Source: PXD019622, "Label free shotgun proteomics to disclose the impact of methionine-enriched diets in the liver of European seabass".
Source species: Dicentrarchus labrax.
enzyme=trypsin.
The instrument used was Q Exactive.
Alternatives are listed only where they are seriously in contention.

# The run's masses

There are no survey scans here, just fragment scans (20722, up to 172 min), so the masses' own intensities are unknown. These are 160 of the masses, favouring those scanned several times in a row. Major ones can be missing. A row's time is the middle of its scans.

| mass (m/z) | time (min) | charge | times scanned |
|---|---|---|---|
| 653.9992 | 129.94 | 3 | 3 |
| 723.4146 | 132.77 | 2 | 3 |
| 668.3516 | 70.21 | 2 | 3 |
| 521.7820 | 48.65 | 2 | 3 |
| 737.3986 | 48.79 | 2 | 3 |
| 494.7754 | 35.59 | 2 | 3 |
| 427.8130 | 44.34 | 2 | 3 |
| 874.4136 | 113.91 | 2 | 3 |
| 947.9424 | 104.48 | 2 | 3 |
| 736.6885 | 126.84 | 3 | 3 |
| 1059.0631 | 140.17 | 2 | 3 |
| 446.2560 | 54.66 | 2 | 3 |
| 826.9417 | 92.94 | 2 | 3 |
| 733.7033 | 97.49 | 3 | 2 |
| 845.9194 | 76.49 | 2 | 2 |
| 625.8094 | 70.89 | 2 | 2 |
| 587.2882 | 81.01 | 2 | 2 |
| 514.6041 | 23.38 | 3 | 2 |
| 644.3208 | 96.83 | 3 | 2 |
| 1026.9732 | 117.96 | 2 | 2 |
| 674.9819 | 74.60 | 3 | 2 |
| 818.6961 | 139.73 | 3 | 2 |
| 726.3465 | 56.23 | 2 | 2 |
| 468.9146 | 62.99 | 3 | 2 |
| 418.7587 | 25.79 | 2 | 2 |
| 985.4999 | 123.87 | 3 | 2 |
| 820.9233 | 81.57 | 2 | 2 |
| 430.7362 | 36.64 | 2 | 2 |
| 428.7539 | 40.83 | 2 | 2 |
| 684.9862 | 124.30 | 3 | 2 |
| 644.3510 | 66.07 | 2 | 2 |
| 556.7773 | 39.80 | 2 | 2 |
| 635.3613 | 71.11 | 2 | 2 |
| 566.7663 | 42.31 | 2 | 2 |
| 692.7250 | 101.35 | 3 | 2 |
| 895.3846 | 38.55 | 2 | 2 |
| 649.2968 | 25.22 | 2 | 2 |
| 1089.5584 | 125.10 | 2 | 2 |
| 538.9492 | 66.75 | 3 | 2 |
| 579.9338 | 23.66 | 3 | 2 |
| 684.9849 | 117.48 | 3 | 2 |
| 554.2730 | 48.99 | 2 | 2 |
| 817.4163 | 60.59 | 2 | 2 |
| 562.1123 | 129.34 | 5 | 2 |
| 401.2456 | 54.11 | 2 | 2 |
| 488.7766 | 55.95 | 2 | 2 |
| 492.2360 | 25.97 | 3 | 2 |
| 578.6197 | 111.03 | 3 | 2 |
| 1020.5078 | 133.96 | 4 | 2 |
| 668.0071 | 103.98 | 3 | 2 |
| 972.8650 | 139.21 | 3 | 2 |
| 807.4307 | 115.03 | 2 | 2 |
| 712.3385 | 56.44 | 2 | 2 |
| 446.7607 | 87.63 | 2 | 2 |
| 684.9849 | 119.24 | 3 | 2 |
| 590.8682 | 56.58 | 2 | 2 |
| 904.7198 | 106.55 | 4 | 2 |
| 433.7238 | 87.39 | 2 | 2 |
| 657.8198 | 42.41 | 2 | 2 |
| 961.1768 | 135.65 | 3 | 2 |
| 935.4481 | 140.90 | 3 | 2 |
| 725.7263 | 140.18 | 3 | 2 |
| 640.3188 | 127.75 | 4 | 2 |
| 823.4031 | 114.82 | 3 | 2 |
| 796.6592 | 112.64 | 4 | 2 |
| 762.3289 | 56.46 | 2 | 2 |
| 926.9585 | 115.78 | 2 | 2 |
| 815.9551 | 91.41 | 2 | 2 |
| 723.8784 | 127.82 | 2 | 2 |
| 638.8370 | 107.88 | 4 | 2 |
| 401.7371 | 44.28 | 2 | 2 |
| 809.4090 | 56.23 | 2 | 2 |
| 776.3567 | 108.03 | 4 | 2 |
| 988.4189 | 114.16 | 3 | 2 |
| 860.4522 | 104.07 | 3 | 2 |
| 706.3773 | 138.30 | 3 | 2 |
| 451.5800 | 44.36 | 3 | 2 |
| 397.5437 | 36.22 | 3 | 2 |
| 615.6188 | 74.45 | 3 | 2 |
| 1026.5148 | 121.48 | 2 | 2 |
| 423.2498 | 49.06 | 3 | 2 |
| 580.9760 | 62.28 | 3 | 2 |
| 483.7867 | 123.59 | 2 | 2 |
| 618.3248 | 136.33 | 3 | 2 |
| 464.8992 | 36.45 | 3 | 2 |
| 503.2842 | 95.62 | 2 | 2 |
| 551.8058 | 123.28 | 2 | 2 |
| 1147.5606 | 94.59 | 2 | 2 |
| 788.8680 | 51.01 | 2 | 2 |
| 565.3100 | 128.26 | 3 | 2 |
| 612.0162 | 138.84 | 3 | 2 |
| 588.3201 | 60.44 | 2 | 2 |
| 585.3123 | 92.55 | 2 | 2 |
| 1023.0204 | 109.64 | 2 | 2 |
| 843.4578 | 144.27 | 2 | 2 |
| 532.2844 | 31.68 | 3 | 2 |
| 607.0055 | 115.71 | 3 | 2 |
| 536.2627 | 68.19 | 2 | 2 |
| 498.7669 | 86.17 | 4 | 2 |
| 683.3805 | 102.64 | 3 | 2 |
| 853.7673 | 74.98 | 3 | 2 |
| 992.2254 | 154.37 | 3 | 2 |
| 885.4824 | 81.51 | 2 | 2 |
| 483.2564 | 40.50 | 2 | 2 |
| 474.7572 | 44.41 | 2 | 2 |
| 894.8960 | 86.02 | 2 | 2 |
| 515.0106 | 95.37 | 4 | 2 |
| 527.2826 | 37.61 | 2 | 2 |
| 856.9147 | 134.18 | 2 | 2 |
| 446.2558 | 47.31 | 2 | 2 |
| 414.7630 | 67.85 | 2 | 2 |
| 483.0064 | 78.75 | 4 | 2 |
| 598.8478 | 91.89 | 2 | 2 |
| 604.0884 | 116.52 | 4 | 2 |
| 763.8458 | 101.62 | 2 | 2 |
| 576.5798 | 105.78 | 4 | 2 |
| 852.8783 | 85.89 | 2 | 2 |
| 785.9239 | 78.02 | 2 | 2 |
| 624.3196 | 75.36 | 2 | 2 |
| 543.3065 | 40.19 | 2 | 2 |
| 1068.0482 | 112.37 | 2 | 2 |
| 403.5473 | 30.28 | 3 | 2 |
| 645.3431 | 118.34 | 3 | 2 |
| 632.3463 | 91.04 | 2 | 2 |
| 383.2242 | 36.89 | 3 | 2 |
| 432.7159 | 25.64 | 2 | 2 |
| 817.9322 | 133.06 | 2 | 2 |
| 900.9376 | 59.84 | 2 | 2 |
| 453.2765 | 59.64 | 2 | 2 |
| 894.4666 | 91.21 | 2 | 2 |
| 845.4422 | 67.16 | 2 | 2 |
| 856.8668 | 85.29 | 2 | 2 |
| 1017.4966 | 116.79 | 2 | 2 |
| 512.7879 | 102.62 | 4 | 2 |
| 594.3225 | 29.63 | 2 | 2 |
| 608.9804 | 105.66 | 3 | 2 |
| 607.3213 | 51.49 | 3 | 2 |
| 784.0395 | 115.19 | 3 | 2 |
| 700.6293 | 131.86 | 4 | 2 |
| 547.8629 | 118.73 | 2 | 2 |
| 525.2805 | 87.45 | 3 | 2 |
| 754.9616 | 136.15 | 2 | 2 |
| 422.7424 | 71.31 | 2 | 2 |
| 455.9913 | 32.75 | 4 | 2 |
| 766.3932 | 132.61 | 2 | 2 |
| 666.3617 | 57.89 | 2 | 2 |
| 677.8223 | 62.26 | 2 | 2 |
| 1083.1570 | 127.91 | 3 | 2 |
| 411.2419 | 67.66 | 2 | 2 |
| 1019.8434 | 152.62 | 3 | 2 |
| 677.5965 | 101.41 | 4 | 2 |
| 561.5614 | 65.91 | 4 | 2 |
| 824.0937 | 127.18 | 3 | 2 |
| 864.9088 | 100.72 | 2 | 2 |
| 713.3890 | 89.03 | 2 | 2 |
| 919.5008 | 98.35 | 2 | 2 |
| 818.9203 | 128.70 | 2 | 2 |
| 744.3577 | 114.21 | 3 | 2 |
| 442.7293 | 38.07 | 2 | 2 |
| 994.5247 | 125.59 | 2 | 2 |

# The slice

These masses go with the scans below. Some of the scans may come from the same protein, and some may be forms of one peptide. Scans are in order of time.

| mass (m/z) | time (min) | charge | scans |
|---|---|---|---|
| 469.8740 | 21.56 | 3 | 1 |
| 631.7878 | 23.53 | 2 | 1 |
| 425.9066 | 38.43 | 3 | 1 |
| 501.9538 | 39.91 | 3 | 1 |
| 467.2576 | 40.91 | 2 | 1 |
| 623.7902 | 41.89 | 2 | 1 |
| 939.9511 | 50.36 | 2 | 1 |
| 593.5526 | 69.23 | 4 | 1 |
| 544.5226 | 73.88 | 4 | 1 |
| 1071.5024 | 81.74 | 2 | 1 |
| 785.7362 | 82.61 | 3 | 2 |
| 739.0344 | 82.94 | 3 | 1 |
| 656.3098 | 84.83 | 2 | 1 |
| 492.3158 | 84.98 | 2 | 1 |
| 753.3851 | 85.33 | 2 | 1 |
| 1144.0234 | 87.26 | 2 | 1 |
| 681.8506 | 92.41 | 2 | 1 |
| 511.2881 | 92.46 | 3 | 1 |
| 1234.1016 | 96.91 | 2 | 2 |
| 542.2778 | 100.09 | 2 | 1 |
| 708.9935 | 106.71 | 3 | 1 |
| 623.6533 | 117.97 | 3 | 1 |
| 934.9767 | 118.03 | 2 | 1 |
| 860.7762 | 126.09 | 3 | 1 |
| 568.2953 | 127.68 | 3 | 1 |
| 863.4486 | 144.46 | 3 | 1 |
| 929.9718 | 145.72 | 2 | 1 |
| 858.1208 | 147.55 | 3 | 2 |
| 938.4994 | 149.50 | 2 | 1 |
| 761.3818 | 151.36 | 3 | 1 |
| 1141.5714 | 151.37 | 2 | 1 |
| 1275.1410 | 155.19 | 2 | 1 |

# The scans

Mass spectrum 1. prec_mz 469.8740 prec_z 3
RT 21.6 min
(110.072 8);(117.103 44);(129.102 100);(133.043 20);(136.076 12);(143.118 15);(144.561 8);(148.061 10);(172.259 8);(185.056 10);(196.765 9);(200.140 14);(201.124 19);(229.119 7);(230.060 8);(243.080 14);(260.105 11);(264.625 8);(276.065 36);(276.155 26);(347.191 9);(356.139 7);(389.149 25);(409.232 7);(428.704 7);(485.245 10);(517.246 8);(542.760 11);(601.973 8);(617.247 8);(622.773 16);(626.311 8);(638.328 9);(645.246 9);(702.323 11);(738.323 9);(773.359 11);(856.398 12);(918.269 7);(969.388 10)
Best match: VC(+57.02)DLM(+15.99)AHM(+15.99)AAKE
Posterior probability: 85%
Runners-up: VC(+57.02)DLM(+15.99)AHMASKE, probability 15%
Source protein: Glyceraldehyde-3-phosphate dehydrogenase (A0A8C4DCF7)
Matched peaks for the first candidate: y1 = 148.061, y2 = 276.155, y3 = 347.191, y6 = 702.323, y7 = 773.359, y9(2+) = 517.246, b2 = 260.105, y6-64 = 638.328, y8-64 = 856.398, y9-64(2+) = 485.245, b5-18 = 617.247, imm H = 110.072, imm C(cam) = 133.043

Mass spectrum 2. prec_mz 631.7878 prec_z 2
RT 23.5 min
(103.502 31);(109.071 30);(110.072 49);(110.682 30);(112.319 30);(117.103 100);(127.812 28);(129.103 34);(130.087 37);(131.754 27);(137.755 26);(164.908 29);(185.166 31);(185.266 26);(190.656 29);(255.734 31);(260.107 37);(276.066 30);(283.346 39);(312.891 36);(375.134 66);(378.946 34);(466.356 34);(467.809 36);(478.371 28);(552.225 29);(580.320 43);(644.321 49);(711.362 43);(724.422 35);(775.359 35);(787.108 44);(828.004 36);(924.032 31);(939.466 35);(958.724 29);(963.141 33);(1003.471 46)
Best match: VC(+57.02)DLMAHMASK
Posterior probability: 45%
Runners-up: VC(+57.02)DLMAHM(+15.99)AAK, probability 35%; another sequence or form, probability 20%
Source protein: a variant or close relative of Glyceraldehyde-3-phosphate dehydrogenase (A0A8C4DCF7), if the peptide is right
Matched peaks for the first candidate: y6 = 644.321, y7 = 775.359, y9 = 1003.471, b2 = 260.107, b3 = 375.134, y1-18 = 129.103, y1-17 = 130.087, imm H = 110.072

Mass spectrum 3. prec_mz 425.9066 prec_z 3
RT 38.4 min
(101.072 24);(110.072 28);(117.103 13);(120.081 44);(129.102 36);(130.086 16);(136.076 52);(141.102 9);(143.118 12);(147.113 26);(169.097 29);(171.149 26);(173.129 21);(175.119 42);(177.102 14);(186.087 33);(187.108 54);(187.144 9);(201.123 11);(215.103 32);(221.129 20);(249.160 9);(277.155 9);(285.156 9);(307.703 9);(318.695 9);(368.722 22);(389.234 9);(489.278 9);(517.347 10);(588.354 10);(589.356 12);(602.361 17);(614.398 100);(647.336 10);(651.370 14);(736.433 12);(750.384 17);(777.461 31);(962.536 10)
Best match: VDVGQYPTIKR
Posterior probability: 99%
Source protein: Maleylacetoacetate isomerase (gstz1, A0A8P4G375)
Matched peaks: y1 = 175.119, y4 = 517.347, y5 = 614.398, y5(2+) = 307.703, y6 = 777.461, y6(2+) = 389.234, y8 = 962.536, b2 = 215.103, a2 = 187.108, int(VGQ) = 285.156, imm Q = 101.072, imm Y = 136.076

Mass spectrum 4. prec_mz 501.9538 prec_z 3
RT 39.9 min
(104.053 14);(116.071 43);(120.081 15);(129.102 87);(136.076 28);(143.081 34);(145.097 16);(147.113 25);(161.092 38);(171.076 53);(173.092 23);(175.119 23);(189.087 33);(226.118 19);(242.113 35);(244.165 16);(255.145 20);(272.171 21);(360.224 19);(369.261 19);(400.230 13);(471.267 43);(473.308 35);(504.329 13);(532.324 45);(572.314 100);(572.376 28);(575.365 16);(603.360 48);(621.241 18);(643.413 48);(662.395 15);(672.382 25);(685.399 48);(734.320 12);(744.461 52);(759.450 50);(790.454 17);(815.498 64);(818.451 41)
Best match: RVLYASQLTAQPR selected as M+1
Posterior probability: 99%
Source protein: a variant or close relative of Elongation factor 2 (LOC127349691, A0A8C4GKB0)
Matched peaks: y1 = 175.119, y2 = 272.171, y3 = 400.230, y4 = 471.267, y5 = 572.314, y6 = 685.399, b3 = 369.261, b4 = 532.324, b5 = 603.360, b7 = 818.451, y2-17 = 255.145, b2-17(2+) = 120.081, b6-18 = 672.382, a4 = 504.329, a5 = 575.365, a7 = 790.454, imm Y = 136.076

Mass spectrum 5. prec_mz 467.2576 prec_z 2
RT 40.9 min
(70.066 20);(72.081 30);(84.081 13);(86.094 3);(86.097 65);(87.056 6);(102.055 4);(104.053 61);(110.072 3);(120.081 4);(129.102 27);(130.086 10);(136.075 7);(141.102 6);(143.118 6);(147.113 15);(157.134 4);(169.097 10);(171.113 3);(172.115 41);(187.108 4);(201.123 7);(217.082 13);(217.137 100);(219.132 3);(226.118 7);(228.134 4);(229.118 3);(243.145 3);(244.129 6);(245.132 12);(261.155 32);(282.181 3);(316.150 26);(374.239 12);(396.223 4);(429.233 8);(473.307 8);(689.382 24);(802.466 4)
Best match: MLSEVINK
Posterior probability: 99%
Source protein: Tetratricopeptide repeat protein 36 (ttc36, A0A8C4DHZ3)
Matched peaks: y1 = 147.113, y2 = 261.155, y3 = 374.239, y4 = 473.307, y6 = 689.382, y7 = 802.466, b2 = 245.132, y1-18 = 129.102, y1-17 = 130.086, y2-18 = 243.145, y2-17 = 244.129, a2 = 217.137, int(LS) = 201.123, int(SE) = 217.082, int(IN) = 228.134, int(EV) = 229.118, int(SEV) = 316.150, int(LSEV) = 429.233, imm V = 72.081, imm K-17 = 84.081, imm L/I = 86.097, imm N = 87.056, imm E = 102.055, imm M = 104.053

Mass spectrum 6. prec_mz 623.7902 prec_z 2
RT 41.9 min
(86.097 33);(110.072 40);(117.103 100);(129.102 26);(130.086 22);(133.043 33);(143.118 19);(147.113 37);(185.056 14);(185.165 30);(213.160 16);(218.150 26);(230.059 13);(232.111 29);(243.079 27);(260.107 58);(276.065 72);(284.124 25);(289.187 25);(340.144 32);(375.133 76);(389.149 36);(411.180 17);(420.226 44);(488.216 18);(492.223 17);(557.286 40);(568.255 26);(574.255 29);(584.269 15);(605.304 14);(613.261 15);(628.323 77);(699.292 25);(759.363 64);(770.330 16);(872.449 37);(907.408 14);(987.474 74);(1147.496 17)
Best match: VC(+57.02)DLMAHMAAK
Posterior probability: 99%
Source protein: Glyceraldehyde-3-phosphate dehydrogenase (A0A8C4DCF7)
Matched peaks: y1 = 147.113, y2 = 218.150, y3 = 289.187, y4 = 420.226, y5 = 557.286, y6 = 628.323, y7 = 759.363, y8 = 872.449, y9 = 987.474, y10 = 1147.496, y10(2+) = 574.255, b2 = 260.107, b3 = 375.133, b4 = 488.216, y1-18 = 129.102, y1-17 = 130.086, a2 = 232.111, int(C(+57.02)D) = 276.065, int(MAH) = 340.144, int(C(+57.02)DL) = 389.149, int(AHMA) = 411.180, imm L/I = 86.097, imm H = 110.072, imm C(cam) = 133.043

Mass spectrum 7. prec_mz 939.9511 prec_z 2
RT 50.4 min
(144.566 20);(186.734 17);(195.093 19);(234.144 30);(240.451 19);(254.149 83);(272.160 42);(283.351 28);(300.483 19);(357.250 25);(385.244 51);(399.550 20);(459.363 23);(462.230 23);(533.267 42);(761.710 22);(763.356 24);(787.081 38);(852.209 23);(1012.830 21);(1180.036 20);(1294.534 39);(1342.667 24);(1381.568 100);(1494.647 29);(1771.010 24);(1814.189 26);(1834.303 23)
Best match: GTILISSEEGETEANNSK
Posterior probability: 90%
Source protein: SUMO-activating enzyme subunit 2 (uba2, A0A8C4DKP7)
Matched peaks: y2 = 234.144, y4 = 462.230, y5 = 533.267, y7 = 763.356, y12 = 1294.534, y13 = 1381.568, y14 = 1494.647, b3 = 272.160, b4 = 385.244, b3-18 = 254.149, a4 = 357.250

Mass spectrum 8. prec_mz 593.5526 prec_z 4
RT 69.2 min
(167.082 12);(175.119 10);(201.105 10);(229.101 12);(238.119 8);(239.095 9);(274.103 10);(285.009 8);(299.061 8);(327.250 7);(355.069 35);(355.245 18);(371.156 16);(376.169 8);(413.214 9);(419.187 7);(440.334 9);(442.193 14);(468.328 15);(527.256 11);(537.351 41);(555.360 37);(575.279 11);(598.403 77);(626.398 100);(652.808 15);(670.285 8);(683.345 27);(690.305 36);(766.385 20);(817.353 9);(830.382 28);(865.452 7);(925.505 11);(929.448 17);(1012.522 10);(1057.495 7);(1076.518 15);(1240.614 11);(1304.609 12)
Best match: RVVISAPSADAPMFVM(+15.99)GVNHEK
Posterior probability: 99%
Source protein: Glyceraldehyde-3-phosphate dehydrogenase (A0A8C4DCF7)
Matched peaks: y3 = 413.214, y4 = 527.256, y6 = 683.345, y7 = 830.382, y8 = 929.448, y9 = 1076.518, y11 = 1304.609, y11(2+) = 652.808, b3 = 355.245, b4 = 468.328, b5 = 555.360, b6 = 626.398, y7-64 = 766.385, y8-64 = 865.452, y9-64 = 1012.522, y11-64 = 1240.614, b5-18 = 537.351, a3 = 327.250, a4 = 440.334, a6 = 598.403, int(PM-28) = 201.105, int(PM) = 229.101, int(SAD) = 274.103, int(PSAD) = 371.156, int(PMF) = 376.169, int(PSADA) = 442.193

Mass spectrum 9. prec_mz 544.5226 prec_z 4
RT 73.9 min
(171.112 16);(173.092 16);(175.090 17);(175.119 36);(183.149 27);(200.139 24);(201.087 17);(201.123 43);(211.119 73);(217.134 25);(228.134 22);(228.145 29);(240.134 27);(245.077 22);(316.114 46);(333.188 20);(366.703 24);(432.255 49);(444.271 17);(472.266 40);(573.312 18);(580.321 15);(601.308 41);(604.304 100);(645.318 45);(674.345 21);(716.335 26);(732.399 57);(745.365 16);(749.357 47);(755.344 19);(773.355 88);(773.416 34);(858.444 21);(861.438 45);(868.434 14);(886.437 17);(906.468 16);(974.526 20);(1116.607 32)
Best match: ARPFEDGLAEDIEKGDVSAR
Posterior probability: 99%
Source protein: Elongation factor 2 (LOC127349691, A0A8C4GKB0)
Matched peaks: y1 = 175.119, y3 = 333.188, y4 = 432.255, y6 = 604.304, y7 = 732.399, y7(2+) = 366.703, y8 = 861.438, y9 = 974.526, y12(2+) = 645.318, b2 = 228.145, b4 = 472.266, b5 = 601.308, b6 = 716.335, b7 = 773.355, b8 = 886.437, b2-17 = 211.119, b7-18 = 755.344, b8-18 = 868.434, a4 = 444.271, a5 = 573.312, a7 = 745.365, a8 = 858.444, int(GL) = 171.112, int(AE-28) = 173.092, int(AE) = 201.087, int(ED) = 245.077, int(AED) = 316.114

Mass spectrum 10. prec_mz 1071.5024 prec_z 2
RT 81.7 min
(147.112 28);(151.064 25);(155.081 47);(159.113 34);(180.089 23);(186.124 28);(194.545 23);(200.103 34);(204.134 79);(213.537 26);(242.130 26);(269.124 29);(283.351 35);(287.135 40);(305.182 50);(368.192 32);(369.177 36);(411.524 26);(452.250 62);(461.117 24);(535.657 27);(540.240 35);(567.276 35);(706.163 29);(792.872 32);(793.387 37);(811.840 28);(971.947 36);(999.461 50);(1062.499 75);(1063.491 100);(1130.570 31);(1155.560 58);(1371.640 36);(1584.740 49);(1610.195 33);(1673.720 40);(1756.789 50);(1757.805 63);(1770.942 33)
Best match: QASVGDVNTDRPGMFDFTGK
Posterior probability: 99%
Source protein: Acyl-CoA-binding protein (LOC127365382, A0A8P4KDN7)
Matched peaks: y1 = 147.112, y2 = 204.134, y3 = 305.182, y4 = 452.250, y5 = 567.276, y9 = 999.461, y10 = 1155.560, y12 = 1371.640, y14 = 1584.740, y14(2+) = 792.872, y16 = 1756.789, y18(2+) = 971.947, b2 = 200.103, b3 = 287.135, y2-18 = 186.124, b3-18 = 269.124, b4-18 = 368.192, b4-17 = 369.177, b6-18 = 540.240, b16-17 = 1673.720, precursor-18(2+) = 1062.499, int(PG) = 155.081, y16+i = 1757.805

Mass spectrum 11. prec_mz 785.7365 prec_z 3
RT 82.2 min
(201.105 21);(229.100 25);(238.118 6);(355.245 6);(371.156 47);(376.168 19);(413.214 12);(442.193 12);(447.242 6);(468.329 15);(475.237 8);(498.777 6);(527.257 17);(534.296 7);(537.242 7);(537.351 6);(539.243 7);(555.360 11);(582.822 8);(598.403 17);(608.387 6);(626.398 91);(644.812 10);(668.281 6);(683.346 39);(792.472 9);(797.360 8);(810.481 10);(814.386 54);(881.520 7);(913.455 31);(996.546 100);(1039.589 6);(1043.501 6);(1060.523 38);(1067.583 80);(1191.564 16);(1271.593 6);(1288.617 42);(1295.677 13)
Relative to scan 8, the neutral mass is about 15.99 Da lighter. Shared peaks include that scan's b3, b4, b5, b6, y3, y4 and y6. Shifted by that mass, divided by the ion's charge: scan 8's y7 to 814.386, y8 to 913.455, y9 to 1060.523, y11 to 1288.617, y11(2+) to 644.812.
Best match: RVVISAPSADAPMFVMGVNHEK
Posterior probability: 99%
Source protein: Glyceraldehyde-3-phosphate dehydrogenase (A0A8C4DCF7)
Matched peaks: y3 = 413.214, y4 = 527.257, y6 = 683.346, y7 = 814.386, y8 = 913.455, y9 = 1060.523, y10 = 1191.564, y11 = 1288.617, y11(2+) = 644.812, b3 = 355.245, b4 = 468.329, b5 = 555.360, b6 = 626.398, b8 = 810.481, b9 = 881.520, b10 = 996.546, b10(2+) = 498.777, b11 = 1067.583, b11(2+) = 534.296, b12(2+) = 582.822, b13 = 1295.677, y7-17 = 797.360, y9-17 = 1043.501, y11-17 = 1271.593, b5-18 = 537.351, b6-18 = 608.387, b8-18 = 792.472, a6 = 598.403, a11 = 1039.589, int(PM-28) = 201.105, int(PM) = 229.100, int(PSAD) = 371.156, int(PMF) = 376.168, int(PSADA) = 442.193, int(PMFV) = 475.237, int(PSADAP) = 539.243

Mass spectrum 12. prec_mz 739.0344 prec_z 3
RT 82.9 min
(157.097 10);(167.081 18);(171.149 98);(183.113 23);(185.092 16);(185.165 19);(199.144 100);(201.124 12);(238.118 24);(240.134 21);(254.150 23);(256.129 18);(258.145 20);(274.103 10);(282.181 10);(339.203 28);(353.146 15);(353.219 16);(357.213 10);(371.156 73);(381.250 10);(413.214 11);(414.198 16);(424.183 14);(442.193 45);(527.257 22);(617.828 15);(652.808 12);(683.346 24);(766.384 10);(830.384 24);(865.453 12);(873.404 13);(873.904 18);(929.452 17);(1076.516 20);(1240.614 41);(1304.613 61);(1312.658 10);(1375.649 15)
Compared with scan 8, the neutral mass is about 156.10 Da lighter. Shared peaks include scan 8's y3, y4, y6, y7, y8, y9, y11 and y11(2+). Shifted by that mass: that scan's b3 to 199.144 (b2 here).
Best match: VVISAPSADAPMFVM(+15.99)GVNHEK
Posterior probability: 99%
Source protein: Glyceraldehyde-3-phosphate dehydrogenase (A0A8C4DCF7)
Matched peaks: y3 = 413.214, y4 = 527.257, y6 = 683.346, y7 = 830.384, y8 = 929.452, y9 = 1076.516, y11 = 1304.613, y11(2+) = 652.808, y12 = 1375.649, y16(2+) = 873.404, b2 = 199.144, y2-18 = 258.145, y7-64 = 766.384, y8-64 = 865.453, y11-64 = 1240.614, b4-18 = 381.250, a2 = 171.149, int(GV) = 157.097, int(PS-18) = 167.081, int(IS-18) = 183.113, int(PS) = 185.092, int(IS) = 201.124, int(SAP-18) = 238.118, int(SAP) = 256.129, int(SAD) = 274.103, int(PSAD) = 371.156, int(PSADA) = 442.193, y16(2+)+i = 873.904

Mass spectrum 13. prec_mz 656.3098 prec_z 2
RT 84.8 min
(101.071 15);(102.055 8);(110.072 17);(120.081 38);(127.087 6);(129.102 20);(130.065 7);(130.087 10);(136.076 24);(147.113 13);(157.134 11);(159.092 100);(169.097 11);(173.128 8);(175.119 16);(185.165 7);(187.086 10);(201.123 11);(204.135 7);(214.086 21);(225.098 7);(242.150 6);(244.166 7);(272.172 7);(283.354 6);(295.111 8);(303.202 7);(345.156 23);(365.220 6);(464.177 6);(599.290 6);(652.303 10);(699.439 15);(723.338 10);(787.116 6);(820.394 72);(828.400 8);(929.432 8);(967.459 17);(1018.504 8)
Best match: TGWFPANYAER
Posterior probability: 99%
Source protein: Intersectin-1 (itsn1, A0A8C4GZX9)
Matched peaks: y1 = 175.119, y5 = 652.303, y6 = 723.338, y7 = 820.394, y8 = 967.459, b3 = 345.156, int(PA) = 169.097, imm E = 102.055, imm F = 120.081, imm Y = 136.076, imm W = 159.092

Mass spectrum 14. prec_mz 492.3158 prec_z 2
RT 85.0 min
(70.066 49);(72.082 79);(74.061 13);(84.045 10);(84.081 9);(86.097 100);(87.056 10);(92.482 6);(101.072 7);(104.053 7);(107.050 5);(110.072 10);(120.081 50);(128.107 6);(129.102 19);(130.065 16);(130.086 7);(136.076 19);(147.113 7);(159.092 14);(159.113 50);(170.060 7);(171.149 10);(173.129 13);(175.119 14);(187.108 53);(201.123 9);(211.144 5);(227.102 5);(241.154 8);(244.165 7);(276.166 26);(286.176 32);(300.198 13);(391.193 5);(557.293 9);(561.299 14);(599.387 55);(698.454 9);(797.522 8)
Best match: SVVVPLLTR
Posterior probability: 99%
Source protein: Epidermal growth factor receptor kinase substrate 8-like protein 1 (eps8a, A0A8P4G399)
Matched peaks: y1 = 175.119, y2 = 276.166, y5 = 599.387, y5(2+) = 300.198, y6 = 698.454, y7 = 797.522, b2 = 187.108, b3 = 286.176, a2 = 159.113, int(PL) = 211.144, imm P = 70.066, imm V = 72.082, imm T = 74.061, imm L/I = 86.097

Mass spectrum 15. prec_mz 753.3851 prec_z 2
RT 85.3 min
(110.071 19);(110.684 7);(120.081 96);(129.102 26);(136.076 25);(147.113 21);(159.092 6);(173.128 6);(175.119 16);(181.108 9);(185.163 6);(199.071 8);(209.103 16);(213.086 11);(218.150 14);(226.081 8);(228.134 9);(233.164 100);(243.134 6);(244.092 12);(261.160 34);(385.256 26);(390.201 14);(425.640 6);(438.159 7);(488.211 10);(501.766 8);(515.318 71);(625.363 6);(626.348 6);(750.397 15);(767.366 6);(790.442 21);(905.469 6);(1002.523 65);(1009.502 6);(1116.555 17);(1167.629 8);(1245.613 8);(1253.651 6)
Best match: FLENPDFQPSIAK
Posterior probability: 99%
Source protein: Serine/threonine protein phosphatase 2A regulatory subunit (ppp2r5a, A0A8P4KN34)
Matched peaks: y1 = 147.113, y2 = 218.150, y5 = 515.318, y7 = 790.442, y8 = 905.469, y9 = 1002.523, y9(2+) = 501.766, y11 = 1245.613, b2 = 261.160, b3 = 390.201, y1-18 = 129.102, y6-18 = 625.363, y6-17 = 626.348, a2 = 233.164, int(PD) = 213.086, int(EN-18) = 226.081, int(LE) = 243.134, int(EN) = 244.092, int(PDFQ) = 488.211, imm F = 120.081

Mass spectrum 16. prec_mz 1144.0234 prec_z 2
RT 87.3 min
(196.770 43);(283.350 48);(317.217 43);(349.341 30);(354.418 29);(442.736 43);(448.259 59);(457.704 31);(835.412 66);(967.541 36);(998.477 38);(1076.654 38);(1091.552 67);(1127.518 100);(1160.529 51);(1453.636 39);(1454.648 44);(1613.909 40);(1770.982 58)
Best match: YRC(+57.02)ELLYEGPGDDEAAMGIK
Posterior probability: 90%
Source protein: Elongation factor 2 (LOC127349691, A0A8C4GKB0)
Matched peaks: y3 = 317.217, y4 = 448.259, y12 = 1160.529, b6 = 835.412, b7 = 998.477, b8 = 1127.518, b12 = 1453.636, b12+i = 1454.648

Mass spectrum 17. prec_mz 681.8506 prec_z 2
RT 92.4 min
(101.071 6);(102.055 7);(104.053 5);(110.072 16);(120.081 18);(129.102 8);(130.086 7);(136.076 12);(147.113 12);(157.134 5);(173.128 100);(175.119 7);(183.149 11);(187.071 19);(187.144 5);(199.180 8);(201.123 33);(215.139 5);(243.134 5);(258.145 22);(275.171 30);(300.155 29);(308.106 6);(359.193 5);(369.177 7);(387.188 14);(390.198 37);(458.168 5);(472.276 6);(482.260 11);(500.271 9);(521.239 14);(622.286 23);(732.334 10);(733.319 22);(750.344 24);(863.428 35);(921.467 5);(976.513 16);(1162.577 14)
Best match: SLGEQKEALMEK
Posterior probability: 65%
Runners-up: another sequence or form, probability 35%
Source protein: Formin-like 1a (fmnl1a, A0A8C4NPP3), if the peptide is right
Matched peaks: y1 = 147.113, y8 = 976.513, y10 = 1162.577, b2 = 201.123, b3 = 258.145, b4 = 387.188, y1-18 = 129.102, y1-17 = 130.086, b4-18 = 369.177, a2 = 173.128, a4 = 359.193, int(LGE) = 300.155, imm Q = 101.071, imm E = 102.055, imm M = 104.053

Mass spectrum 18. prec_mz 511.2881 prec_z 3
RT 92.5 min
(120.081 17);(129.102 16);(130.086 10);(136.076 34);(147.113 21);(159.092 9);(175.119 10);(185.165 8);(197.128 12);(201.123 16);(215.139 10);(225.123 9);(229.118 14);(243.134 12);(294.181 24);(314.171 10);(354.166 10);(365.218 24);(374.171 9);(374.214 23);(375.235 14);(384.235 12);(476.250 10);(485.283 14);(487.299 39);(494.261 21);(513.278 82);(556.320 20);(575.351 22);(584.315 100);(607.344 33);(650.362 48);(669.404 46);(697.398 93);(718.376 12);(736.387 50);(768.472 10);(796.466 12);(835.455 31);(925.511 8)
Best match: RLNEALVEIEAFK
Posterior probability: 99%
Source protein: Maleylacetoacetate isomerase (gstz1, A0A8P4G375)
Matched peaks: y1 = 147.113, y2 = 294.181, y3 = 365.218, y4 = 494.261, y5 = 607.344, y6 = 736.387, y7 = 835.455, b3 = 384.235, b4 = 513.278, b5 = 584.315, b6 = 697.398, b7 = 796.466, b8 = 925.511, y1-18 = 129.102, y1-17 = 130.086, y4-18 = 476.250, y6-18 = 718.376, a4 = 485.283, a5 = 556.320, a6 = 669.404, a7 = 768.472, int(VE-28) = 201.123, int(EI-28) = 215.139, int(EI-18) = 225.123, int(VE) = 229.118, int(EI) = 243.134, int(EAL) = 314.171, imm F = 120.081

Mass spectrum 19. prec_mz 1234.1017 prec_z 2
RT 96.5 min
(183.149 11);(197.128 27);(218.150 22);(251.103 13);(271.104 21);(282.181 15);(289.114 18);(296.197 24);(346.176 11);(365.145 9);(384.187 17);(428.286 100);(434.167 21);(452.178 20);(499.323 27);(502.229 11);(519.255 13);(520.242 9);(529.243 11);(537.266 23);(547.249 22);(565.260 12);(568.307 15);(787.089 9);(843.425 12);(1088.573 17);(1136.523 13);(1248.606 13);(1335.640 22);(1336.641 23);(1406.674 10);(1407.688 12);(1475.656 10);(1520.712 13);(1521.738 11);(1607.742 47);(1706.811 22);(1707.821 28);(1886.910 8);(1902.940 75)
Best match: YSNSLPVVSNASC(+57.02)TTNC(+57.02)LAPLAK
Posterior probability: 99%
Source protein: Glyceraldehyde-3-phosphate dehydrogenase (A0A8C4DCF7)
Matched peaks: y2 = 218.150, y4 = 428.286, y5 = 499.323, y10 = 1088.573, y11 = 1248.606, y12 = 1335.640, y13 = 1406.674, y14 = 1520.712, y15 = 1607.742, y16 = 1706.811, y18 = 1902.940, b2 = 251.103, b3 = 365.145, b4 = 452.178, b5 = 565.260, b4-18 = 434.167, b5-18 = 547.249, b8-17 = 843.425, a5 = 537.266, int(PV) = 197.128, int(SNS-18) = 271.104, int(LAP) = 282.181, int(SNS) = 289.114, int(PVV) = 296.197, int(PVVSNA) = 568.307, y12+i = 1336.641, y13+i = 1407.688, y16+i = 1707.821

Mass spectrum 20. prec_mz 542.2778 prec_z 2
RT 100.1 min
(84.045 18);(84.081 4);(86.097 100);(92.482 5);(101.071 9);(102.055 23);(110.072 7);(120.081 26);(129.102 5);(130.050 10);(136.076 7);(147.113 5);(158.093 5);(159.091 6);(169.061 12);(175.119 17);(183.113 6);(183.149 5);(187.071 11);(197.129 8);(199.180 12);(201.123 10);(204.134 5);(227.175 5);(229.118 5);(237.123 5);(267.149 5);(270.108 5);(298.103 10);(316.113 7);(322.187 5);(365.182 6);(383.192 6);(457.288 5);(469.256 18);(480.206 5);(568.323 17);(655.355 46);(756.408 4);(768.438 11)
Best match: EGEISVFFR
Posterior probability: 99%
Source protein: Ubiquitin carboxyl-terminal hydrolase (mindy1, A0A8P4GN74)
Matched peaks: y1 = 175.119, y2 = 322.187, y3 = 469.256, y4 = 568.323, y5 = 655.355, y6 = 768.438, b2 = 187.071, b3 = 316.113, y1-17 = 158.093, b2-18 = 169.061, b3-18 = 298.103, a1 = 102.055, int(IS-18) = 183.113, int(IS) = 201.123, imm E-18 = 84.045, imm L/I = 86.097, imm F = 120.081

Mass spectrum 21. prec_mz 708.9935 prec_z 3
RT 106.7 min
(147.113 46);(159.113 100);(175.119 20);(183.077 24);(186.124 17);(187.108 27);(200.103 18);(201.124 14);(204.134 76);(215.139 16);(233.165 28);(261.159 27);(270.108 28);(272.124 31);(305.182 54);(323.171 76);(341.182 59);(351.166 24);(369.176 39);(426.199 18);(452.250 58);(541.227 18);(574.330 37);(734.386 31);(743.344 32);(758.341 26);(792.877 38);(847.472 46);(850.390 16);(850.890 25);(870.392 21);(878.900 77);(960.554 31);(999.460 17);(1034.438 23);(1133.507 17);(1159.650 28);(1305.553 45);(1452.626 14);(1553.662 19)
Relative to scan 10, the neutral mass is about 17.03 Da lighter. The peaks in common include that scan's y1, y2, y3, y4, y9 and y14(2+). Shifted by that mass: that scan's b2 to 183.077, b3 to 270.108.
Best match: (-17.03)-QASVGDVNTDRPGMFDFTGK
Posterior probability: 99%
Source protein: Acyl-CoA-binding protein (LOC127365382, A0A8P4KDN7)
Matched peaks: y1 = 147.113, y2 = 204.134, y3 = 305.182, y4 = 452.250, y9 = 999.460, y13(2+) = 743.344, y14(2+) = 792.877, y15(2+) = 850.390, y16(2+) = 878.900, b2 = 183.077, b3 = 270.108, b4 = 369.176, b5 = 426.199, b6 = 541.227, y2-18 = 186.124, y2-17 = 187.108, y16-17(2+) = 870.392, b4-18 = 351.166, a4 = 341.182, int(VGD) = 272.124, y15(2+)+i = 850.890

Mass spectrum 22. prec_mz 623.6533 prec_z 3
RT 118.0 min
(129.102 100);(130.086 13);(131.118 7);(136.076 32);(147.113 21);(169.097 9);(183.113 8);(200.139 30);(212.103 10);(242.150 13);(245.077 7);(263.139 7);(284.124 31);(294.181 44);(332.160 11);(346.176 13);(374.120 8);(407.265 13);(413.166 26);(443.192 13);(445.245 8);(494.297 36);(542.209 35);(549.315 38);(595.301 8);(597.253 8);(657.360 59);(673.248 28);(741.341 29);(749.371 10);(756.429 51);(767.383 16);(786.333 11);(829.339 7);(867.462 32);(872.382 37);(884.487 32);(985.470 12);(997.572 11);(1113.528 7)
Best match: AKPADEEMLQVYSLFK
Posterior probability: 99%
Source protein: Acyl-CoA-binding protein (LOC127365382, A0A8P4KDN7)
Matched peaks: y1 = 147.113, y2 = 294.181, y3 = 407.265, y4 = 494.297, y5 = 657.360, y6 = 756.429, y7 = 884.487, y8 = 997.572, b2 = 200.139, b7 = 741.341, b8 = 872.382, b9 = 985.470, b10 = 1113.528, y1-18 = 129.102, y1-17 = 130.086, y7-17 = 867.462, b2-17 = 183.113, int(PA) = 169.097, int(LQ) = 242.150, int(DE) = 245.077, int(VY) = 263.139, int(PAD) = 284.124, int(DEE) = 374.120, int(PADE) = 413.166, int(PADEE) = 542.209, int(PADEEM) = 673.248, imm Y = 136.076

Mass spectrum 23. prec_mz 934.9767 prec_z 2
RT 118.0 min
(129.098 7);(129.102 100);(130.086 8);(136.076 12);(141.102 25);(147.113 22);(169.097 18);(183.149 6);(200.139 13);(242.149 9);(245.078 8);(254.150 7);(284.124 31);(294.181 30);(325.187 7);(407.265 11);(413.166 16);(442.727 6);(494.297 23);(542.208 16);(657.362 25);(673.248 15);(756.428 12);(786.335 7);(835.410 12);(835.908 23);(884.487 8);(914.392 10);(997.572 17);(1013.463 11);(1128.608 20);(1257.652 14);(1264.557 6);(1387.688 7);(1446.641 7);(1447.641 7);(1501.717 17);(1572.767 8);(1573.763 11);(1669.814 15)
The same neutral mass as scan 22, at another charge and at about the same time. Shared peaks include scan 22's y1, y2, y3, y4, y5, y6, y7 and y8.
Best match: AKPADEEMLQVYSLFK
Posterior probability: 99%
Source protein: Acyl-CoA-binding protein (LOC127365382, A0A8P4KDN7)
Matched peaks: y1 = 147.113, y2 = 294.181, y3 = 407.265, y4 = 494.297, y5 = 657.362, y6 = 756.428, y7 = 884.487, y8 = 997.572, y9 = 1128.608, y10 = 1257.652, y12 = 1501.717, y13 = 1572.767, y14 = 1669.814, y14(2+) = 835.410, b2 = 200.139, y1-18 = 129.102, y1-17 = 130.086, int(PA-28) = 141.102, int(PA) = 169.097, int(LQ) = 242.149, int(DE) = 245.078, int(PAD) = 284.124, int(PADE) = 413.166, int(PADEE) = 542.208, int(PADEEM) = 673.248, imm Y = 136.076, y14(2+)+i = 835.908, y13+i = 1573.763

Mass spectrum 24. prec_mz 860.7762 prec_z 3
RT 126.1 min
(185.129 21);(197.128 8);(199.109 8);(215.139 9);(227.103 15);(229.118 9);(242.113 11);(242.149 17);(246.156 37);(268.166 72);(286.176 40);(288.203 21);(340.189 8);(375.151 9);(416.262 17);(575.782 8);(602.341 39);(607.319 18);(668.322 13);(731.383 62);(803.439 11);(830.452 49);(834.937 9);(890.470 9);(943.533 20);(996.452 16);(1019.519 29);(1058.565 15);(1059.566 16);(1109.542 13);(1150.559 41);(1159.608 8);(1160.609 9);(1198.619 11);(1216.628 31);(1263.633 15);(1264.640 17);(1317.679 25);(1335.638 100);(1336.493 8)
Best match: LQVEHPVSEMITGTDLVEWQLR
Posterior probability: 99%
Source protein: Methylcrotonoyl-CoA carboxylase subunit alpha, mitochondrial (mccc1, A0A8C4HRE8)
Matched peaks: y2 = 288.203, y3 = 416.262, y4 = 602.341, y5 = 731.383, y6 = 830.452, y7 = 943.533, y8 = 1058.565, y9 = 1159.608, y10 = 1216.628, y11 = 1317.679, b2 = 242.149, b5 = 607.319, b7 = 803.439, b8 = 890.470, b9 = 1019.519, b10 = 1150.559, b10(2+) = 575.782, b11 = 1263.633, y10-18 = 1198.619, int(PV) = 197.128, int(IT) = 215.139, int(VE) = 229.118, int(TGTD) = 375.151, y8+i = 1059.566, y9+i = 1160.609, b11+i = 1264.640

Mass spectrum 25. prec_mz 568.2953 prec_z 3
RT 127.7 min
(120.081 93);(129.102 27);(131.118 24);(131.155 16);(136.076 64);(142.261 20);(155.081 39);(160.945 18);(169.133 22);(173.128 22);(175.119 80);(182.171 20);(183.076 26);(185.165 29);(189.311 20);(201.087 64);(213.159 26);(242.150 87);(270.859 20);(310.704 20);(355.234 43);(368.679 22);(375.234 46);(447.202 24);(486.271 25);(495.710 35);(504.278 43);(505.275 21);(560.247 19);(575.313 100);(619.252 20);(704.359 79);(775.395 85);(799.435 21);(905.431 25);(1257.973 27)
Best match: LQLIMEAEAEAESIR
Posterior probability: 99%
Source protein: Flotillin (A0A8C4DMV7)
Matched peaks: y1 = 175.119, y3 = 375.234, y4 = 504.278, y5 = 575.313, y6 = 704.359, y7 = 775.395, b2 = 242.150, b3 = 355.234, b7 = 799.435, y4-18 = 486.271, int(EA-18) = 183.076, int(EA) = 201.087

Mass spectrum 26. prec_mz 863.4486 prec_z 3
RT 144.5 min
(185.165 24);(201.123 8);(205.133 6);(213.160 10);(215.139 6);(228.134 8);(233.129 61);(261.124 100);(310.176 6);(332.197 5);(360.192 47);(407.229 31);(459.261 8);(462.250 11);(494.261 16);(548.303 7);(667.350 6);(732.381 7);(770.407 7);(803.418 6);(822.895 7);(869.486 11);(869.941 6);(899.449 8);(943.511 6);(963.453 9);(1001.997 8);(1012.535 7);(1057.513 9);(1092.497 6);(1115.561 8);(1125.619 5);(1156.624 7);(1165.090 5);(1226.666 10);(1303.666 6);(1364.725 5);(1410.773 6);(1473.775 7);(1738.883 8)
Best match: VINDNFGIIEGLM(+15.99)STVHAITATQK
Posterior probability: 90%
Source protein: Glyceraldehyde-3-phosphate dehydrogenase (A0A8C4DCF7)
Matched peaks: y5 = 548.303, y8 = 869.486, y11 = 1156.624, y12 = 1303.666, y14 = 1473.775, y18(2+) = 943.511, b2 = 213.160, b10 = 1115.561, b3-17 = 310.176, a2 = 185.165

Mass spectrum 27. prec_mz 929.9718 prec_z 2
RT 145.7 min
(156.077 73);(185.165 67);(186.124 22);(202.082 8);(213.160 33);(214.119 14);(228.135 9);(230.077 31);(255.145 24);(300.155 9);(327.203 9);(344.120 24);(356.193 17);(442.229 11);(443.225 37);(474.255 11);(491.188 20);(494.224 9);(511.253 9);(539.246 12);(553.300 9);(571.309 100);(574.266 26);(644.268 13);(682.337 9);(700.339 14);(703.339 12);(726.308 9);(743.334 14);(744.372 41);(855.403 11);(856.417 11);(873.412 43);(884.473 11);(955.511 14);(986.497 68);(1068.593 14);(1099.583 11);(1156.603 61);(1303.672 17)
Compared with scan 26, the neutral mass is about 729.39 Da lighter. Recurring here: that scan's b2. Shifted by that mass: that scan's y12 to 574.266 (y5 here), y14 to 744.372 (y7 here).
Best match: VINDNFGIIEGLMSTVH
Posterior probability: 99%
Source protein: Glyceraldehyde-3-phosphate dehydrogenase (A0A8C4DCF7)
Matched peaks: y1 = 156.077, y2 = 255.145, y3 = 356.193, y4 = 443.225, y5 = 574.266, y7 = 744.372, y8 = 873.412, y9 = 986.497, y10 = 1099.583, y11 = 1156.603, y12 = 1303.672, b2 = 213.160, b3 = 327.203, b4 = 442.229, b6 = 703.339, y8-18 = 855.403, b5-17 = 539.246, b7-17 = 743.334, b8-17 = 856.417, a2 = 185.165, int(ND-28) = 202.082, int(IN) = 228.135, int(ND) = 230.077, int(IEG) = 300.155, int(NDN) = 344.120, int(NDNF) = 491.188

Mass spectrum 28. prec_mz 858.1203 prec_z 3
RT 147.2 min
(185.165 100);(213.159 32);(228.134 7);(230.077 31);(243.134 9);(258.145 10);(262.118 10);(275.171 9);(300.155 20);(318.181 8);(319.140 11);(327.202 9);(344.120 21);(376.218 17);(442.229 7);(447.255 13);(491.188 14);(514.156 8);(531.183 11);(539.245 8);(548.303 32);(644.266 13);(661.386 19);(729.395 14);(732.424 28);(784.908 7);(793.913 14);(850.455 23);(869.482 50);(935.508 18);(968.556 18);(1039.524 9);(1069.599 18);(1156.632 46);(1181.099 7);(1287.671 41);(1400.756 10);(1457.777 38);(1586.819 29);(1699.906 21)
Relative to scan 26, this peptide measures about 15.98 Da lighter. The peaks in common include scan 26's b2, y5, y8 and y11. Shifted by that mass, divided by the ion's charge: that scan's y12 to 1287.671, y14 to 1457.777, y18(2+) to 935.508.
Best match: VINDNFGIIEGLMSTVHAITATQK
Posterior probability: 99%
Source protein: Glyceraldehyde-3-phosphate dehydrogenase (A0A8C4DCF7)
Matched peaks: y2 = 275.171, y3 = 376.218, y4 = 447.255, y5 = 548.303, y6 = 661.386, y7 = 732.424, y8 = 869.482, y9 = 968.556, y10 = 1069.599, y11 = 1156.632, y12 = 1287.671, y13 = 1400.756, y14 = 1457.777, y14(2+) = 729.395, y15 = 1586.819, y15(2+) = 793.913, y16 = 1699.906, y16(2+) = 850.455, y18(2+) = 935.508, b2 = 213.159, b3 = 327.202, b4 = 442.229, y2-17 = 258.145, y15-18(2+) = 784.908, b5-17 = 539.245, a2 = 185.165, int(IN) = 228.134, int(ND) = 230.077, int(IE) = 243.134, int(NF) = 262.118, int(IEG) = 300.155, int(FGI) = 318.181, int(NFG) = 319.140, int(NDN) = 344.120, int(NDNF) = 491.188

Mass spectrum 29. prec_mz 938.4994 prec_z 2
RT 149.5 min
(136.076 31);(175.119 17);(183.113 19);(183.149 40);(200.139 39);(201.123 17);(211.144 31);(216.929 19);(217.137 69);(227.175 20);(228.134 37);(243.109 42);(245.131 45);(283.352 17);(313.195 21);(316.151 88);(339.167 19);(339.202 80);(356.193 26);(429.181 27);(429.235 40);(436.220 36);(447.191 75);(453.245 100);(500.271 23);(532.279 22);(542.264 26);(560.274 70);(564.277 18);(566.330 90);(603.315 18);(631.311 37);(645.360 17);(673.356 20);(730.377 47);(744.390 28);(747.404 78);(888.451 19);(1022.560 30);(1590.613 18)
Best match: MISDLIASGIQPLQNLY
Posterior probability: 90%
Source protein: Maleylacetoacetate isomerase (gstz1, A0A8P4G375)
Matched peaks: y6 = 747.404, b2 = 245.131, b4 = 447.191, b5 = 560.274, b6 = 673.356, b7 = 744.390, b9 = 888.451, y6-17 = 730.377, b4-18 = 429.181, b5-18 = 542.264, a2 = 217.137, a5 = 532.279, a6 = 645.360, int(ISD) = 316.151, int(IQP) = 339.202, int(LQN) = 356.193, int(ISDL) = 429.235, int(PLQN) = 453.245, int(PLQNL) = 566.330, imm Y = 136.076

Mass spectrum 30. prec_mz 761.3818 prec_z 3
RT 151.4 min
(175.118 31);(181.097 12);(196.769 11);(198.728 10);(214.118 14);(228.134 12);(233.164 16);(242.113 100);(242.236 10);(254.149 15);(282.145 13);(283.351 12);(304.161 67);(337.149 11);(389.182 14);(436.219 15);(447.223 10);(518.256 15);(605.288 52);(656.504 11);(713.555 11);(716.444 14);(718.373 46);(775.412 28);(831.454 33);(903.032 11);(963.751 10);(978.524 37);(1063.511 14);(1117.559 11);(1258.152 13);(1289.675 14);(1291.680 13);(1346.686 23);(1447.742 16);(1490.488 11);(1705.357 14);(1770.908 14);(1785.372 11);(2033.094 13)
Best match: (+42.01)-AQFPTTFTGPDVFLISVDER
Posterior probability: 99%
Source protein: Intersectin-1 (itsn1, A0A8C4GZX9)
Matched peaks: y1 = 175.118, y2 = 304.161, y4 = 518.256, y5 = 605.288, y6 = 718.373, y7 = 831.454, y8 = 978.524, y11 = 1289.675, y12 = 1346.686, y13 = 1447.742, b2 = 242.113, b3 = 389.182, a2 = 214.118, int(FPTT) = 447.223

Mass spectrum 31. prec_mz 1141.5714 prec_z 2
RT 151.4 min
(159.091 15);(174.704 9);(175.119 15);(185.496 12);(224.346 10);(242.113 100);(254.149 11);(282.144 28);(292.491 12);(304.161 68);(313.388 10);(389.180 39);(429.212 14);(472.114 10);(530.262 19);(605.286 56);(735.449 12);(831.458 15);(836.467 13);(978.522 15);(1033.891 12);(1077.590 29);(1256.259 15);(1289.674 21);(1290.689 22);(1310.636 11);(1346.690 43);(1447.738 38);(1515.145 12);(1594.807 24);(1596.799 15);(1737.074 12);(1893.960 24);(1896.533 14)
Same neutral mass as scan 30, at another charge and at about the same time. Recurring here: scan 30's y1, y2, y5, y7, y8, y11, y12 and y13.
Best match: (+42.01)-AQFPTTFTGPDVFLISVDER
Posterior probability: 99%
Source protein: Intersectin-1 (itsn1, A0A8C4GZX9)
Matched peaks: y1 = 175.119, y2 = 304.161, y5 = 605.286, y7 = 831.458, y8 = 978.522, y9 = 1077.590, y11 = 1289.674, y12 = 1346.690, y13 = 1447.738, y14 = 1594.807, y17 = 1893.960, b2 = 242.113, b3 = 389.180

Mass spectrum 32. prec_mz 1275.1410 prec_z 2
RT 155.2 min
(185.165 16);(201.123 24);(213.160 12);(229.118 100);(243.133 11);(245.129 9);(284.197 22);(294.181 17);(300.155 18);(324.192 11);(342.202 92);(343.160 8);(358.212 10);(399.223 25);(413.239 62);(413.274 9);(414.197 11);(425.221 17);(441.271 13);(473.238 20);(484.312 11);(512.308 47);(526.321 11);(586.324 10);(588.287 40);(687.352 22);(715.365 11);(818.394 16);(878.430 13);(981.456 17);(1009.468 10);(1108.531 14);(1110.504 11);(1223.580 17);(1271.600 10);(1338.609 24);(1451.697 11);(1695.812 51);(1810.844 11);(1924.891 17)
Best match: VEIVAINDPFIDLEYMVYMFK
Posterior probability: 99%
Source protein: Glyceraldehyde-3-phosphate dehydrogenase (A0A8C4DCF7)
Matched peaks: y2 = 294.181, y3 = 425.221, y4 = 588.287, y5 = 687.352, y6 = 818.394, y7 = 981.456, y8 = 1110.504, y9 = 1223.580, y10 = 1338.609, y11 = 1451.697, y13 = 1695.812, y14 = 1810.844, y15 = 1924.891, b2 = 229.118, b3 = 342.202, b4 = 441.271, b5 = 512.308, b3-18 = 324.192, a2 = 201.123, a4 = 413.274, a5 = 484.312, int(IV-28) = 185.165, int(IV) = 213.160, int(EI) = 243.133, int(PF) = 245.129, int(IVA) = 284.197, int(IND) = 343.160, int(PFI) = 358.212, int(EIVA) = 413.239, int(AIND) = 414.197, int(DPFI) = 473.238, int(PFIDL) = 586.324, int(PFIDLE) = 715.365

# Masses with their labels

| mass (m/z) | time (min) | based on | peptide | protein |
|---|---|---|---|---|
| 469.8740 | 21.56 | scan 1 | VC(+57.02)DLM(+15.99)AHM(+15.99)AAKE | Glyceraldehyde-3-phosphate dehydrogenase (A0A8C4DCF7) |
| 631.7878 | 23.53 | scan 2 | VC(+57.02)DLMAHMASK (only a guess) | a variant or close relative of Glyceraldehyde-3-phosphate dehydrogenase (A0A8C4DCF7), if the peptide is right |
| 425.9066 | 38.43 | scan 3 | VDVGQYPTIKR | gstz1 |
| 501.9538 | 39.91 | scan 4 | RVLYASQLTAQPR selected as M+1 | a variant or close relative of Elongation factor 2 (A0A8C4GKB0) |
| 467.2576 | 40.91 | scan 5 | MLSEVINK | ttc36 |
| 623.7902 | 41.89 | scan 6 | VC(+57.02)DLMAHMAAK | Glyceraldehyde-3-phosphate dehydrogenase (A0A8C4DCF7) |
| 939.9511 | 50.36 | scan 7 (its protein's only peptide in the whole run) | GTILISSEEGETEANNSK | uba2 (rests on one peptide) |
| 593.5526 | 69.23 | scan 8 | RVVISAPSADAPMFVM(+15.99)GVNHEK | Glyceraldehyde-3-phosphate dehydrogenase (A0A8C4DCF7) |
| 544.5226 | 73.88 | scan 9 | ARPFEDGLAEDIEKGDVSAR | Elongation factor 2 (A0A8C4GKB0) |
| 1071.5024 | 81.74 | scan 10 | QASVGDVNTDRPGMFDFTGK | Acyl-CoA-binding protein (A0A8P4KDN7) |
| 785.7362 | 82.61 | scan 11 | RVVISAPSADAPMFVMGVNHEK | Glyceraldehyde-3-phosphate dehydrogenase (A0A8C4DCF7) |
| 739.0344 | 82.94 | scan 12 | VVISAPSADAPMFVM(+15.99)GVNHEK | Glyceraldehyde-3-phosphate dehydrogenase (A0A8C4DCF7) |
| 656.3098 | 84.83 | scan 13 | TGWFPANYAER | itsn1 |
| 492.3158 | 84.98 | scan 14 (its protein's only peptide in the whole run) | SVVVPLLTR | eps8a (rests on one peptide) |
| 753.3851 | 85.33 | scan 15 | FLENPDFQPSIAK | ppp2r5a |
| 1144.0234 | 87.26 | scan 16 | YRC(+57.02)ELLYEGPGDDEAAMGIK | Elongation factor 2 (A0A8C4GKB0) |
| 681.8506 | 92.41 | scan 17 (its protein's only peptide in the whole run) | SLGEQKEALMEK (uncertain) | fmnl1a, if the peptide is right (rests on one peptide) |
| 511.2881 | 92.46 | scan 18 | RLNEALVEIEAFK | gstz1 |
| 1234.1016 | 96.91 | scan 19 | YSNSLPVVSNASC(+57.02)TTNC(+57.02)LAPLAK | Glyceraldehyde-3-phosphate dehydrogenase (A0A8C4DCF7) |
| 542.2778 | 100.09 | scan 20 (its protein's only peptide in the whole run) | EGEISVFFR | mindy1 (rests on one peptide) |
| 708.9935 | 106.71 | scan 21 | (-17.03)-QASVGDVNTDRPGMFDFTGK | Acyl-CoA-binding protein (A0A8P4KDN7) |
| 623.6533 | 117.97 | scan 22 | AKPADEEMLQVYSLFK | Acyl-CoA-binding protein (A0A8P4KDN7) |
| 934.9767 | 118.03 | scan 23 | AKPADEEMLQVYSLFK | Acyl-CoA-binding protein (A0A8P4KDN7) |
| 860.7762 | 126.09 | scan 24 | LQVEHPVSEMITGTDLVEWQLR | mccc1 |
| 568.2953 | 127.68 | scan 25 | LQLIMEAEAEAESIR | Flotillin (A0A8C4DMV7) |
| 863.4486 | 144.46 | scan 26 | VINDNFGIIEGLM(+15.99)STVHAITATQK | Glyceraldehyde-3-phosphate dehydrogenase (A0A8C4DCF7) |
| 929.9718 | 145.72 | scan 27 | VINDNFGIIEGLMSTVH | Glyceraldehyde-3-phosphate dehydrogenase (A0A8C4DCF7) |
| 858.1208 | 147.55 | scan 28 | VINDNFGIIEGLMSTVHAITATQK | Glyceraldehyde-3-phosphate dehydrogenase (A0A8C4DCF7) |
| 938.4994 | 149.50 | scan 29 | MISDLIASGIQPLQNLY | gstz1 |
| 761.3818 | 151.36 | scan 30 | (+42.01)-AQFPTTFTGPDVFLISVDER | itsn1 |
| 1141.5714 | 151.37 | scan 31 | (+42.01)-AQFPTTFTGPDVFLISVDER | itsn1 |
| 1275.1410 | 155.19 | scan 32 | VEIVAINDPFIDLEYMVYMFK | Glyceraldehyde-3-phosphate dehydrogenase (A0A8C4DCF7) |

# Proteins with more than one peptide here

- Scans 1, 6, 8, 11, 12, 19, 26, 27, 28 and 32: 8 peptides of Glyceraldehyde-3-phosphate dehydrogenase (A0A8C4DCF7). These scans cover residues 57-77, 147-215 and 353-364 of its 364 residues. Scan 2 may belong here too.
- Scans 3, 18 and 29: 3 peptides of Maleylacetoacetate isomerase (gstz1, A0A8P4G375). These scans cover residues 102-118 and 178-200 of its 216 residues.
- Scans 4, 9 and 16: 3 peptides of Elongation factor 2 (LOC127349691, A0A8C4GKB0) or of its close relatives.
- Scans 10, 21, 22 and 23: 2 peptides of Acyl-CoA-binding protein (LOC127365382, A0A8P4KDN7). These scans cover residues 77-112 of its 146 residues.
- Scans 13, 30 and 31: 2 peptides of Intersectin-1 (itsn1, A0A8C4GZX9). These scans cover residues 2-21 and 847-857 of its 1794 residues.